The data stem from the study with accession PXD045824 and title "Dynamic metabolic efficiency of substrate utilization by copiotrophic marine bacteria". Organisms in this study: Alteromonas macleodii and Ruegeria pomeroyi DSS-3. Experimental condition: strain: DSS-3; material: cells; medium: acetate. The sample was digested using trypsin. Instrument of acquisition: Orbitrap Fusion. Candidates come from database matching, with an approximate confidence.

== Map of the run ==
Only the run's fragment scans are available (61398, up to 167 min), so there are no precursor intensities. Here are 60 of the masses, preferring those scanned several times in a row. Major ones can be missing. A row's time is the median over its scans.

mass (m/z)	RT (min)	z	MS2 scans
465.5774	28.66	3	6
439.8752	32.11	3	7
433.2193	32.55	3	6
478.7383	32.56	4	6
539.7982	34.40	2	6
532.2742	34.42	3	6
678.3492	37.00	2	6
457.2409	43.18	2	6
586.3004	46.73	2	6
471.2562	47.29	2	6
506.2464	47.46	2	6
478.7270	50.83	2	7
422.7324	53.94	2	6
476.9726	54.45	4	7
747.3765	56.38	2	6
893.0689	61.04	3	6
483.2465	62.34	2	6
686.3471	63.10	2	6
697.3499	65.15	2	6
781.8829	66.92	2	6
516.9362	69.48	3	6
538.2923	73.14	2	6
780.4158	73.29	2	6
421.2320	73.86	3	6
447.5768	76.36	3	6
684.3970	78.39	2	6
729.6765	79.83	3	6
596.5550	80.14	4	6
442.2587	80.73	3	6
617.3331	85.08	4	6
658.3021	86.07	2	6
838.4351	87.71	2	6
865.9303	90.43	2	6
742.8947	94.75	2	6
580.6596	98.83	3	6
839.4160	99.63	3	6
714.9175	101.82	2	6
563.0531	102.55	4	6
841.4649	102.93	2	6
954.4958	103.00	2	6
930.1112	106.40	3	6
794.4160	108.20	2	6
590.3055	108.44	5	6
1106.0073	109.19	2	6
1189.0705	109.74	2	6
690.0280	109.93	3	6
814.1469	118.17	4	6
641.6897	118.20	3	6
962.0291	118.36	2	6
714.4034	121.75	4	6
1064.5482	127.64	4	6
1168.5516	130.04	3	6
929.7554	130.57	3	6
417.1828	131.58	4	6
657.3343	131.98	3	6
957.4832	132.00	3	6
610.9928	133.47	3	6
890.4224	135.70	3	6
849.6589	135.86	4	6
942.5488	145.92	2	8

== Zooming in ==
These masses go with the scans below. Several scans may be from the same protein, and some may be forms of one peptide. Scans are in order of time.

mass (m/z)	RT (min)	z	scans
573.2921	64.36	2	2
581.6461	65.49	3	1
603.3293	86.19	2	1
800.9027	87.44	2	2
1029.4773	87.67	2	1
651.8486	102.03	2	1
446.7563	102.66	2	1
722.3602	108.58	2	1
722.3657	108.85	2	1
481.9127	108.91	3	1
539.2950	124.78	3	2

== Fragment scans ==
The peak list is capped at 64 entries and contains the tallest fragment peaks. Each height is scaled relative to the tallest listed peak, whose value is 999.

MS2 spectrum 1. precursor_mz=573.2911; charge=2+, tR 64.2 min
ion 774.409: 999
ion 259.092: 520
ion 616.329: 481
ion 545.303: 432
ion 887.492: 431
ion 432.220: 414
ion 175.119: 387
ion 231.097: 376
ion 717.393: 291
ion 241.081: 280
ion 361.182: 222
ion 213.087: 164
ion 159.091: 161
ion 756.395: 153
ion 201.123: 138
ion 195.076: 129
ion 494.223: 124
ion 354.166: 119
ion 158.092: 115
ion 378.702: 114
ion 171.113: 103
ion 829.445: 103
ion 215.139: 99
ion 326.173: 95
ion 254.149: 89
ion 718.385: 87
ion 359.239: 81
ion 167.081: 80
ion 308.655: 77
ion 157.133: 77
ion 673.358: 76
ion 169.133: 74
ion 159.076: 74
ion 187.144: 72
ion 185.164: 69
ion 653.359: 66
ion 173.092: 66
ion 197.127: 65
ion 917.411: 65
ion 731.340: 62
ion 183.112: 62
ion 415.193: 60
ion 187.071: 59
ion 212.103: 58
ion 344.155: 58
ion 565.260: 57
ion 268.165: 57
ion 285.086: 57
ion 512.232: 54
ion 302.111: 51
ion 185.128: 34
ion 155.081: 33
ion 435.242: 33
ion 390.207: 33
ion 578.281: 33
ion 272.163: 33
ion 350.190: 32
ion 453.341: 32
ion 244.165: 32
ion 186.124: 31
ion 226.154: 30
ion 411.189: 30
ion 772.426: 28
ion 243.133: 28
Interpreted peaks: y1 +R at 175.119, y3 +GE at 361.182, y4 +A at 432.220, y5 +L at 545.303, y7 +TA at 717.393, y8 +G at 774.409, y9 +I at 887.492, b2 +EE at 259.092, y1-NH3 at 158.092, y3-NH3 at 344.155, y4-NH3 at 415.193, y7-H2O^2 at 350.190, y8-H2O at 756.395, y8-H2O^2 at 378.702, y9-H2O^2 at 435.242, b2-H2O at 241.081, b3-H2O at 354.166, b4-H2O at 411.189, b5-H2O at 512.232, a2 at 231.097, int TA-H2O at 155.081, int AL-CO at 157.133, int GT at 159.076, int IG at 171.113, int TA at 173.092, int AL at 185.128, int GE at 187.071, int EI-CO at 215.139, int EI at 243.133
What it could be:
  EEIGTALAGER, 0.99
Source protein: Pyridoxal-phosphate dependent enzyme (SPOA0435, Q5LKE6)

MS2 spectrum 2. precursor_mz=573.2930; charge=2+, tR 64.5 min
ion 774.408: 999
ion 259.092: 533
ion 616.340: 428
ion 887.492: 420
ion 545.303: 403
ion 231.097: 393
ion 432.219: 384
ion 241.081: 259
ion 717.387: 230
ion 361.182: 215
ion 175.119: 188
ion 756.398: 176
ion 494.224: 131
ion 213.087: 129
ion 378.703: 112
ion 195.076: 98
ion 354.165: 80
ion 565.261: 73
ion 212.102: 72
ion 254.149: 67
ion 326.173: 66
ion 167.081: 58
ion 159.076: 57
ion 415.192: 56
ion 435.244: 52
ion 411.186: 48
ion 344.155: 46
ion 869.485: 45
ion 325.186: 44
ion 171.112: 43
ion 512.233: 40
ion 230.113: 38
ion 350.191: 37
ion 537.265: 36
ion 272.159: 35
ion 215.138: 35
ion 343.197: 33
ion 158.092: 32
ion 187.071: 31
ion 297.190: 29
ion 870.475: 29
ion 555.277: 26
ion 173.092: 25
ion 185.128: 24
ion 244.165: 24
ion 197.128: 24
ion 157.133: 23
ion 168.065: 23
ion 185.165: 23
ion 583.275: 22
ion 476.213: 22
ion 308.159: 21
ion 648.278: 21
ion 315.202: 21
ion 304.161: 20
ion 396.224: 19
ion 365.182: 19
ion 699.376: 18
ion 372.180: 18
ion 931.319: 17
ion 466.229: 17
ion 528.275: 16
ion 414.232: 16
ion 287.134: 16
Same precursor as scan 1 and at about the same time. The peaks in common include that scan's b2, y1, y3, y4, y5, y7, y8 and y9.
Interpreted peaks: y1 +R at 175.119, y2 +E at 304.161, y3 +G at 361.182, y4 +A at 432.219, y5 +L at 545.303, y6 +A at 616.340, y7 +T at 717.387, y8 +G at 774.408, y9 +I at 887.492, b2 +EE at 259.092, y1-NH3 at 158.092, y2-NH3 at 287.134, y3-NH3 at 344.155, y4-NH3 at 415.192, y5-NH3 at 528.275, y7-H2O at 699.376, y7-H2O^2 at 350.191, y8-H2O at 756.398, y8-H2O^2 at 378.703, y9-H2O at 869.485, y9-H2O^2 at 435.244, b2-H2O at 241.081, b3-H2O at 354.165, b4-H2O at 411.186, b5-H2O at 512.233, b6-H2O at 583.275, a2 at 231.097, int AL-CO at 157.133, int GT at 159.076, int IG at 171.112, int TA at 173.092, int AL at 185.128, int GE at 187.071, int GTA-H2O at 212.102, int GTA at 230.113, int IGT-H2O at 254.149, int IGT at 272.159, int IGTA at 343.197
What it could be:
  EEIGTALAGER, 0.99
Source protein: Pyridoxal-phosphate dependent enzyme (SPOA0435, Q5LKE6)

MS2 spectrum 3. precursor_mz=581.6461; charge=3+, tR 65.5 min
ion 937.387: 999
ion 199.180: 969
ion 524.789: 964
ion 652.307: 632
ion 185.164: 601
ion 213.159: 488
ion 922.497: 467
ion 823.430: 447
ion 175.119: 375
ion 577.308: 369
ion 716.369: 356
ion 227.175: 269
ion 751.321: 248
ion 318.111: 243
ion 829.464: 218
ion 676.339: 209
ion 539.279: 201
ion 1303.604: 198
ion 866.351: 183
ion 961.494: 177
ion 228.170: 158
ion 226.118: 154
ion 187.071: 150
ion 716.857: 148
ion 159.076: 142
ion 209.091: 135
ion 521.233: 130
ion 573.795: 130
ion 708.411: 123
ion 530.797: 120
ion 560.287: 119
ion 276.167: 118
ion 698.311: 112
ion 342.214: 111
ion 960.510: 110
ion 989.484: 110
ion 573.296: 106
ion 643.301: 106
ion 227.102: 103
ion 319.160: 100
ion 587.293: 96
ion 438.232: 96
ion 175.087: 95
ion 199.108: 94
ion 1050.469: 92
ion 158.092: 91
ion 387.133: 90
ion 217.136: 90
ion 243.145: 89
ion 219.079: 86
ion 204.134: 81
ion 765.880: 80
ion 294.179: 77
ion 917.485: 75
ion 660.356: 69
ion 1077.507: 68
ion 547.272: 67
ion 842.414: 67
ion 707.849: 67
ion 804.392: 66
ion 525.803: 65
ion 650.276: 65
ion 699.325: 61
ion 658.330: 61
Interpreted peaks: y2 +FK at 294.179, y4 +GS at 438.232, y5 +T at 539.279, y6 +H at 676.339, y7 +Q at 804.392, y8 +L at 917.485, y9 +C[Carbamidomethyl] at 1077.507, y11 +PE at 1303.604, y11^2 at 652.307, y13^2 +VK at 765.880, b2 +VL at 213.159, y2-H2O at 276.167, y6-H2O at 658.330, y11-H2O^2 at 643.301, y12-NH3^2 at 707.849, b8-NH3 at 922.497, b13-H2O^2 at 716.369, b13-NH3^2 at 716.857, a2 at 185.164, int PEC[Carbamidomethyl] at 387.133
What it could be:
  VLVKPEC[Carbamidomethyl]LQHTGSFK, 0.99
Source protein: Pyridoxal-phosphate dependent enzyme (SPOA0435, Q5LKE6)
Likely co-fragmented peptide: DAMIRPTGFR/2 at m/z 582.30, with y1 at 175.119, b2 at 187.071, b3 at 318.111, y5 at 577.308, b5 at 587.293, b8 at 842.414, b9 at 989.484

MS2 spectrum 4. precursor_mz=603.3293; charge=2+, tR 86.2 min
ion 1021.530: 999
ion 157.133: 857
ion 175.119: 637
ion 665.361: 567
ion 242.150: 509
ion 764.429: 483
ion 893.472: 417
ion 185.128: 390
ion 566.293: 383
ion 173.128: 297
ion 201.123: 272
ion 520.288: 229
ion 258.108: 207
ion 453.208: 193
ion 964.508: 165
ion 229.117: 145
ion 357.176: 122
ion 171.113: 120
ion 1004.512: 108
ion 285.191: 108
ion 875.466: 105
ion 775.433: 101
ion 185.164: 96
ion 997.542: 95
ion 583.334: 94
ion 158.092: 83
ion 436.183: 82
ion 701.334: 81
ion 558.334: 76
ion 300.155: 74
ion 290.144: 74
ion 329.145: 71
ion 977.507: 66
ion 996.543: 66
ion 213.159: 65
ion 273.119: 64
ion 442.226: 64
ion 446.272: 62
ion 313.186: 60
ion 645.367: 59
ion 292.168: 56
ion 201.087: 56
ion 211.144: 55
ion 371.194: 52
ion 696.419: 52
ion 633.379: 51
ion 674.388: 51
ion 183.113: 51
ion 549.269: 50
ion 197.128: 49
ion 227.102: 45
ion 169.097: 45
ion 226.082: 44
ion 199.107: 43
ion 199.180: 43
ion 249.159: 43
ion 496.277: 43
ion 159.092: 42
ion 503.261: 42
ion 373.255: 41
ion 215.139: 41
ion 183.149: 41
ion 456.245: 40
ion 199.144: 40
Interpreted peaks: y1 +R at 175.119, y2 +D at 290.144, y3 +Y at 453.208, y4 +L at 566.293, y5 +V at 665.361, y6 +V at 764.429, y7 +E at 893.472, y8 +A at 964.508, y9 +G at 1021.530, b2 +AL at 185.128, b3 +G at 242.150, b4 +A at 313.186, b5 +E at 442.226, y1-NH3 at 158.092, y2-NH3 at 273.119, y3-NH3 at 436.183, y4-NH3 at 549.269, y7-H2O at 875.466, y9-NH3 at 1004.512, a2 at 157.133, a4 at 285.191, int LG at 171.113, int VV at 199.144, int AE at 201.087, int EV-CO at 201.123, int EV at 229.117, int GAE at 258.108, int AEV at 300.155, int GAEV at 357.176, int LGAE at 371.194
What it could be:
  ALGAEVVLYDR, 0.99
Source protein: Pyridoxal-phosphate dependent enzyme (SPOA0435, Q5LKE6)
Likely co-fragmented peptide: IVTRPLSNDILHGITR/3 at m/z 602.35, with b2 at 213.159, y4 at 446.272, y5 at 583.334, y6 at 696.419, b9 at 996.543

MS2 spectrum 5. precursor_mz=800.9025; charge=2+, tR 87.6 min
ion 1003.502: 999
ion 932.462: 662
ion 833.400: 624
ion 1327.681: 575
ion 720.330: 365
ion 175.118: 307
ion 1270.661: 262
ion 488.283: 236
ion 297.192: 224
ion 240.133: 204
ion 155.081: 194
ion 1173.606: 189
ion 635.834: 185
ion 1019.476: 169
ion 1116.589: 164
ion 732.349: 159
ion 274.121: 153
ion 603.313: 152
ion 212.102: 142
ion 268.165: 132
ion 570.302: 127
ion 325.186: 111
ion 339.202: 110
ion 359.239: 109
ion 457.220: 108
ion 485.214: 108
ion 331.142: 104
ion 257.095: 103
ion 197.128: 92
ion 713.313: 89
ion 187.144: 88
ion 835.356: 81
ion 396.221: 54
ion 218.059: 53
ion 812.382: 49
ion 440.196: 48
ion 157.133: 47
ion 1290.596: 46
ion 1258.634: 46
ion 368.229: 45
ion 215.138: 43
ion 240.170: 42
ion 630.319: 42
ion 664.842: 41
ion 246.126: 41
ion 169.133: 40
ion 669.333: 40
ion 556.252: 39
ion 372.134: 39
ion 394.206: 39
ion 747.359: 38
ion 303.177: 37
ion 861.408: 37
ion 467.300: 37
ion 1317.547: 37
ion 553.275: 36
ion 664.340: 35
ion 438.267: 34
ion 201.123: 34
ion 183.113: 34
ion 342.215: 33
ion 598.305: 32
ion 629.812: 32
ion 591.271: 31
Interpreted peaks: y1 +R at 175.118, y3 +AL at 359.239, y4 +E at 488.283, y5 +D at 603.313, y6 +E at 732.349, y7 +T at 833.400, y8 +V at 932.462, y9 +A at 1003.502, y10 +L at 1116.589, y11 +G at 1173.606, y12 +P at 1270.661, y12^2 at 635.834, y13 +G at 1327.681, y13^2 at 664.340, b2 +LC[Carbamidomethyl] at 274.121, b3 +G at 331.142, b5 +PG at 485.214, b6 +L at 598.305, b7 +A at 669.333, y3-NH3 at 342.215, a2 at 246.126, a5 at 457.220, a6 at 570.302, int GP at 155.081, int VT-H2O at 183.113, int VT at 201.123, int GPG at 212.102, int C[Carbamidomethyl]G at 218.059, int PGL at 268.165, int GPGL at 325.186, int PGLA at 339.202, int C[Carbamidomethyl]GPG at 372.134, int PGLAV at 438.267, y13^2+i at 664.842
What it could be:
  LC[Carbamidomethyl]GPGLAVTEDEALR, 0.99
Source protein: Pyridoxal-phosphate dependent enzyme (SPOA0435, Q5LKE6)

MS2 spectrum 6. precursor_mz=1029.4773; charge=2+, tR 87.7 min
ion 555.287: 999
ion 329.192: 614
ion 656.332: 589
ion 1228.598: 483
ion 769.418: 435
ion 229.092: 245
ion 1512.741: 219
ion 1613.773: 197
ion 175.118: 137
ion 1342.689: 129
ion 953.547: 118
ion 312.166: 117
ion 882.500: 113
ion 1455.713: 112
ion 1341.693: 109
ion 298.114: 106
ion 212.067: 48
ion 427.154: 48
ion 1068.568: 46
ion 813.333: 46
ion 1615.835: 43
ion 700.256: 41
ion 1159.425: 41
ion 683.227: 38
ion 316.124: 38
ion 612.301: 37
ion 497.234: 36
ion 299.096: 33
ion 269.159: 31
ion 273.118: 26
Interpreted peaks: y1 +R at 175.118, y3 +PG at 329.192, y5 +PE at 555.287, y6 +T at 656.332, y7 +L at 769.418, y8 +I at 882.500, y9 +A at 953.547, y10 +D at 1068.568, y11 +C[Carbamidomethyl] at 1228.598, y12 +I at 1341.693, y13 +N at 1455.713, y14 +G at 1512.741, y15 +T at 1613.773, b2 +NN at 229.092, b3 +S at 316.124, y3-NH3 at 312.166, b2-NH3 at 212.067, b3-H2O at 298.114, b3-NH3 at 299.096, b4-H2O at 427.154, b7-NH3 at 700.256, b8-NH3 at 813.333, b11-NH3 at 1159.425, int TGN at 273.118, y12+i at 1342.689
What it could be:
  NNSETGNIC[Carbamidomethyl]DAILTPEPGR, 0.99
Source protein: Pyridoxal-phosphate dependent enzyme (SPOA0435, Q5LKE6)

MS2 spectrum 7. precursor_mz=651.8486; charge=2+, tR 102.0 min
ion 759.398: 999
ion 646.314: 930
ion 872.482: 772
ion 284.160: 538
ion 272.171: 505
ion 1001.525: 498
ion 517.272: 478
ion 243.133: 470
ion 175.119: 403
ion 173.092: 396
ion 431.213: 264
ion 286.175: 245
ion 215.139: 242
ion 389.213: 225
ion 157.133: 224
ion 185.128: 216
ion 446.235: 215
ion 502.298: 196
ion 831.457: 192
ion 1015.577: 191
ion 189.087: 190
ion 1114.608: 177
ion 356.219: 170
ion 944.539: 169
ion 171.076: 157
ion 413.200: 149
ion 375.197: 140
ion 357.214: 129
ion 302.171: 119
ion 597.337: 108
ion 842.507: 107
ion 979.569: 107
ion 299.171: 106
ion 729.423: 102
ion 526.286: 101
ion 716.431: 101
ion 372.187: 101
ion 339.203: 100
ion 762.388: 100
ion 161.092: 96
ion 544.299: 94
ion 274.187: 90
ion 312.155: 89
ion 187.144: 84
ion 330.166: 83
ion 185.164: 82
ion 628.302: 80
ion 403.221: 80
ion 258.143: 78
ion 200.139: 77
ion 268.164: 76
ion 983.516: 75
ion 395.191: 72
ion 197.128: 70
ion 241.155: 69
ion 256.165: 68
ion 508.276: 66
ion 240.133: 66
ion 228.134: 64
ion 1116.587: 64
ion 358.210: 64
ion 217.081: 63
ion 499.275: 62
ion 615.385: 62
Interpreted peaks: y1 +R at 175.119, y3 +AE at 375.197, y4 +A at 446.235, y5 +A at 517.272, y6 +E at 646.314, y7 +I at 759.398, y8 +L at 872.482, y9 +E at 1001.525, y10 +L at 1114.608, b2 +ST at 189.087, b3 +L at 302.171, b4 +E at 431.213, b5 +L at 544.299, y6-H2O at 628.302, y9-H2O at 983.516, b2-H2O at 171.076, b3-H2O at 284.160, b4-H2O at 413.200, b5-H2O at 526.286, a2 at 161.092, a4 at 403.221, int TL-CO at 187.144, int TL-H2O at 197.128, int TL at 215.139, int LE at 243.133, int LEL at 356.219
What it could be:
  STLELIEAAAER, 0.99
Source protein: Pyridoxal-phosphate dependent enzyme (SPOA0435, Q5LKE6)
Likely co-fragmented peptide: TAIALDTILNQK/2 at m/z 650.88, with b2 at 173.092, b3 at 286.175, b4 at 357.214, y3 at 389.213, y4 at 502.298, y5 at 615.385, y6 at 716.431, y7 at 831.457, y8 at 944.539, y9 at 1015.577

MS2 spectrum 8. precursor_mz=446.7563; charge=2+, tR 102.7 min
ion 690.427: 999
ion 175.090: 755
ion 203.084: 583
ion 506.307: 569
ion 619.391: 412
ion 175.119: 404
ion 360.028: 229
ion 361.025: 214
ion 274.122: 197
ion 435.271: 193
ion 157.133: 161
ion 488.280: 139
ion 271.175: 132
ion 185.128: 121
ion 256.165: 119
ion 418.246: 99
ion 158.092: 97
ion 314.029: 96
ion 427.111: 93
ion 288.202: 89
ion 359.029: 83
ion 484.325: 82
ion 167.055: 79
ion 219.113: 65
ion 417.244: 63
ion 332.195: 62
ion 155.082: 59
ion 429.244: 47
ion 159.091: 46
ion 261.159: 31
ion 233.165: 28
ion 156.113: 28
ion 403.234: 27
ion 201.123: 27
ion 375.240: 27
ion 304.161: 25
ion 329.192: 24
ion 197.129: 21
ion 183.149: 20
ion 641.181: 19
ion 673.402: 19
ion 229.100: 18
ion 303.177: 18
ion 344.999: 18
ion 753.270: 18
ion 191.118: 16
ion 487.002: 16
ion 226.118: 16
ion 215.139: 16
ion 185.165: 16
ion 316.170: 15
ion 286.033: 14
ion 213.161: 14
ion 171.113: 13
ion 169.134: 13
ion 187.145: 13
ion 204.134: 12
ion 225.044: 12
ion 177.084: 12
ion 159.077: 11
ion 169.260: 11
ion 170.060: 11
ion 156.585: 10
Interpreted peaks: y1 +R at 175.119, y2 +L at 288.202, y3 +F at 435.271, y4 +A at 506.307, y5 +L at 619.391, y6 +A at 690.427, b2 +AM at 203.084, b3 +A at 274.122, y1-NH3 at 158.092, y2-NH3 at 271.175, y3-NH3 at 418.246, y6-NH3 at 673.402, a2 at 175.090, int AL-CO at 157.133, int AL at 185.128, int AF-CO at 191.118, int AF at 219.113, int FL-CO at 233.165, int ALA at 256.165, int FL at 261.159, int MAL at 316.170, int LAF at 332.195, int ALAF at 403.234
What it could be:
  AMALAFLR, 0.99
Source protein: Pyridoxal-phosphate dependent enzyme (SPOA0435, Q5LKE6)

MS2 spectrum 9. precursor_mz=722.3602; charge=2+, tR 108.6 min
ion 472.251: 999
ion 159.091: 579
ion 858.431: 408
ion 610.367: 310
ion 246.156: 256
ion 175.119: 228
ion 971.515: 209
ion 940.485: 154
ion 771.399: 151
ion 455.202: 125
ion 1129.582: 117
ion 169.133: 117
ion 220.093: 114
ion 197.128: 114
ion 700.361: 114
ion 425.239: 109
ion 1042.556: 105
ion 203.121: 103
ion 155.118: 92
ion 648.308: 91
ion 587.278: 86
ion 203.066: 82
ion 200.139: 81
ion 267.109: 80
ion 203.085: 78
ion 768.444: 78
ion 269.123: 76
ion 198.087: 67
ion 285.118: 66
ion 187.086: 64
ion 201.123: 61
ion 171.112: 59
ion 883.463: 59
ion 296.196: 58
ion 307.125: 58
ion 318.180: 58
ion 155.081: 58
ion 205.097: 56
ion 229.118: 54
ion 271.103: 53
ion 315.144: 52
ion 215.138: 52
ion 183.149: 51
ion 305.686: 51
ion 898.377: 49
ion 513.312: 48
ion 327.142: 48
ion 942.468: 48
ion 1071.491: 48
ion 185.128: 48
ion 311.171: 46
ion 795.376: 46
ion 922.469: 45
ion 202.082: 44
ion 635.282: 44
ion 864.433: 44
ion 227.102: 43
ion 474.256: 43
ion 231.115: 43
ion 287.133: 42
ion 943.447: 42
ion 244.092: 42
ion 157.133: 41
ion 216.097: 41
Interpreted peaks: y1 +R at 175.119, y2 +A at 246.156, y4 +PE at 472.251, y5 +D at 587.278, y6 +L at 700.361, y7 +A at 771.399, y8 +S at 858.431, y9 +I at 971.515, y10 +A at 1042.556, y11 +S at 1129.582, b3 +GAW at 315.144, b5-H2O at 455.202, int AI-CO at 157.133, int AI at 185.128, int IS at 201.123, int PE at 227.102, int LD at 229.118, imm W at 159.091
What it could be:
  GAWSAISALDPEAR, 0.90
Source protein: Pyridoxal-phosphate dependent enzyme (SPOA0435, Q5LKE6)

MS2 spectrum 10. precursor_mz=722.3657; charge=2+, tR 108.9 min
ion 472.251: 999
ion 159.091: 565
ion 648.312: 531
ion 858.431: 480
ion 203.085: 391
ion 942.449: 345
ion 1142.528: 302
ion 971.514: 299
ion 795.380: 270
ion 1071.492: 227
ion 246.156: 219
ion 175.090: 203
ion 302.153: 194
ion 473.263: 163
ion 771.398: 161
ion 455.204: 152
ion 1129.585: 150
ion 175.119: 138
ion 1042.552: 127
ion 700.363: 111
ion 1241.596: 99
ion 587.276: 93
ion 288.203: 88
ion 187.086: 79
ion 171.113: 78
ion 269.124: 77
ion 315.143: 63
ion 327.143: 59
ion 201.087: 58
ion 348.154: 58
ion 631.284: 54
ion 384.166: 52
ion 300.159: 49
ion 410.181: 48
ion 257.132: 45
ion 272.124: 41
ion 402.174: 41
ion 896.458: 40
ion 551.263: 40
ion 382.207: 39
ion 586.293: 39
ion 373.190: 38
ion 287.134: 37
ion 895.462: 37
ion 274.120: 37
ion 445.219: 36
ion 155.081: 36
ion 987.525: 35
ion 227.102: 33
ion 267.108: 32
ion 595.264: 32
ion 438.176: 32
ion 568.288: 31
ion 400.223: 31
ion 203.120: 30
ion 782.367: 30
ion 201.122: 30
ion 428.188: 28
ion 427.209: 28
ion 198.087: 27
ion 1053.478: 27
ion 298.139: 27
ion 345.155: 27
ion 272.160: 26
The same precursor as scan 9 and at about the same time. Recurring here: that scan's y4, y5, y6, y7, y8, y9, y10 and y11.
Interpreted peaks: y1 +R at 175.119, y2 +A at 246.156, y4 +PE at 472.251, y5 +D at 587.276, y6 +L at 700.363, y7 +A at 771.398, y8 +S at 858.431, y9 +I at 971.514, y10 +A at 1042.552, y11 +S at 1129.585, b3 +GAW at 315.143, b4 +S at 402.174, b6 +AI at 586.293, b4-H2O at 384.166, b5-H2O at 455.204, b6-H2O at 568.288, int EA at 201.087, int IS at 201.122, int PE at 227.102, int SAI at 272.160, int WS at 274.120, int PEA at 298.139, int AWS-H2O at 327.143, int AWS at 345.155, imm W at 159.091
What it could be:
  GAWSAISALDPEAR, 0.99
Source protein: Pyridoxal-phosphate dependent enzyme (SPOA0435, Q5LKE6)
Likely co-fragmented peptide: AMVAEFFPGMTSR/2 at m/z 722.34, with b2 at 203.085, b3 at 302.153, b4 at 373.190, y5 at 551.263, y6 at 648.312, y7 at 795.380, y8 at 942.449, y9 at 1071.492, y10 at 1142.528, y11 at 1241.596

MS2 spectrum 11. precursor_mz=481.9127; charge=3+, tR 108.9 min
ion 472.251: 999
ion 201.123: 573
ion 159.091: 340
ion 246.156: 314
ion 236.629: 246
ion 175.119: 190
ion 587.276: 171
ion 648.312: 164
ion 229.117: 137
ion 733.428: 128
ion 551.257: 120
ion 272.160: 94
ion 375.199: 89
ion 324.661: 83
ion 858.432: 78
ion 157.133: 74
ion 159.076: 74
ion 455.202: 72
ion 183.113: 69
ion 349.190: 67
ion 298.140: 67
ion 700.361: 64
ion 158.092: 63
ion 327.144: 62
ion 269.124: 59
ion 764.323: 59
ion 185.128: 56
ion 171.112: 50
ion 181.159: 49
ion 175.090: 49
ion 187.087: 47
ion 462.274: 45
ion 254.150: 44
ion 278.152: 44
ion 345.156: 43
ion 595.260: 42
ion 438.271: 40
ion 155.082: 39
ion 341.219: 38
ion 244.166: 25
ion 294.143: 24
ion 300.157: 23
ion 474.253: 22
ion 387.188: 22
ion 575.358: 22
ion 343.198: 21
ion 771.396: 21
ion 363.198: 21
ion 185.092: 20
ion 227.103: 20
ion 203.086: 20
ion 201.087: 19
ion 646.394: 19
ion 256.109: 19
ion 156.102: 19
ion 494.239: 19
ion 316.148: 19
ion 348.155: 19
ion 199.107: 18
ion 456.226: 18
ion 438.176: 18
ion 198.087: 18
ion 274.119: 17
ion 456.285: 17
Same neutral mass as scan 10, at another charge and at about the same time. Shared peaks include scan 10's y1, y2, y4, y5, y6, y7 and y8.
Interpreted peaks: y1 +R at 175.119, y2 +A at 246.156, y3 +E at 375.199, y4 +P at 472.251, y4^2 at 236.629, y5 +D at 587.276, y5^2 at 294.143, y6 +L at 700.361, y7 +A at 771.396, y8 +S at 858.432, y1-NH3 at 158.092, b5-H2O at 455.202, int AI-CO at 157.133, int SA at 159.076, int IS-H2O at 183.113, int AI at 185.128, int PE-CO at 199.107, int EA at 201.087, int IS at 201.123, int PE at 227.103, int LD at 229.117, int SAI-H2O at 254.150, int WS-H2O at 256.109, int SAI at 272.160, int WS at 274.119, int PEA at 298.140, int ALD at 300.157, int AWS-H2O at 327.144, int AISA at 343.198, int AWS at 345.156, int SALD at 387.188, imm W at 159.091
What it could be:
  GAWSAISALDPEAR, 0.99
Source protein: Pyridoxal-phosphate dependent enzyme (SPOA0435, Q5LKE6)
Likely co-fragmented peptide: AMVAEFFPGMTSR/3 at m/z 481.90, with b2 at 203.086, y3 at 363.198, y4 at 494.239, y5 at 551.257, y6 at 648.312

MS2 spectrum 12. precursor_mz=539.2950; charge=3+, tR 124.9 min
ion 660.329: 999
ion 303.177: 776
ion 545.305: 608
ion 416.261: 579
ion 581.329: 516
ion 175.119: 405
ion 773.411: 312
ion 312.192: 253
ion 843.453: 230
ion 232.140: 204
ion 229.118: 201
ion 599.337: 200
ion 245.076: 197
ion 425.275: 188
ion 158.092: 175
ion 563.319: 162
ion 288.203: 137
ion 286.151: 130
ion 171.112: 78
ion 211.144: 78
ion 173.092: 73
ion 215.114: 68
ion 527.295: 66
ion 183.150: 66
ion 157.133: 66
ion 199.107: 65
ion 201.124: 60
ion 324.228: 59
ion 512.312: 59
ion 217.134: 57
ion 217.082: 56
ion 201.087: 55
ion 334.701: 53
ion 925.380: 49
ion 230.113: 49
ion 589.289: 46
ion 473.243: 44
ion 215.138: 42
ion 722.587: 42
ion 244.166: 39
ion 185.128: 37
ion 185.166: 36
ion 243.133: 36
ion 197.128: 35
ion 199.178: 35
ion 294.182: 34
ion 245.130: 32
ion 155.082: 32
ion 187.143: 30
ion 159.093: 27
Interpreted peaks: y1 +R at 175.119, y2 +G at 232.140, y3 +A at 303.177, y4 +I at 416.261, y5 +E at 545.305, y6 +D at 660.329, y7 +L at 773.411, b2 +TP at 199.107, b3 +L at 312.192, b4 +L at 425.275, b5 +S at 512.312, b6 +S at 599.337, b8 +PF at 843.453, y1-NH3 at 158.092, y2-NH3 at 215.114, y3-NH3 at 286.151, y5-H2O at 527.295, b3-H2O at 294.182, b6-H2O at 581.329, a2 at 171.112, int IA-CO at 157.133, int PL-CO at 183.150, int IA at 185.128, int LS at 201.124, int PL at 211.144, int EI-CO at 215.138, int DE-CO at 217.082, int PF-CO at 217.134, int LD at 229.118, int EI at 243.133, int DE at 245.076, int PF at 245.130, int PLL at 324.228
What it could be:
  TPLLSSPFLDEIAGR, 0.99
Source protein: Pyridoxal-phosphate dependent enzyme (SPOA0435, Q5LKE6)

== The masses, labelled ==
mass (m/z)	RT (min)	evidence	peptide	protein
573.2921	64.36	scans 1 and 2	EEIGTALAGER	Pyridoxal-phosphate dependent enzyme (Q5LKE6)
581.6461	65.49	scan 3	VLVKPEC[Carbamidomethyl]LQHTGSFK	Pyridoxal-phosphate dependent enzyme (Q5LKE6)
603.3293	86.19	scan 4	ALGAEVVLYDR	Pyridoxal-phosphate dependent enzyme (Q5LKE6)
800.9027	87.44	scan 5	LC[Carbamidomethyl]GPGLAVTEDEALR	Pyridoxal-phosphate dependent enzyme (Q5LKE6)
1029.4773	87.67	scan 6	NNSETGNIC[Carbamidomethyl]DAILTPEPGR	Pyridoxal-phosphate dependent enzyme (Q5LKE6)
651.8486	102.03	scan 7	STLELIEAAAER	Pyridoxal-phosphate dependent enzyme (Q5LKE6)
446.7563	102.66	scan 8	AMALAFLR	Pyridoxal-phosphate dependent enzyme (Q5LKE6)
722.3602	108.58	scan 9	GAWSAISALDPEAR	Pyridoxal-phosphate dependent enzyme (Q5LKE6)
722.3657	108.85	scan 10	GAWSAISALDPEAR	Pyridoxal-phosphate dependent enzyme (Q5LKE6)
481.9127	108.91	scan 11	GAWSAISALDPEAR	Pyridoxal-phosphate dependent enzyme (Q5LKE6)
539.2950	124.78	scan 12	TPLLSSPFLDEIAGR	Pyridoxal-phosphate dependent enzyme (Q5LKE6)

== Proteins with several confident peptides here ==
- Scans 1, 2, 3, 4, 5, 6, 7, 8, 9, 10, 11 and 12: 9 peptides of Pyridoxal-phosphate dependent enzyme (SPOA0435, Q5LKE6). These scans cover residues 2-13, 21-35, 37-51, 54-67, 112-122, 128-138, 225-243 and 252-274 of its 324 residues.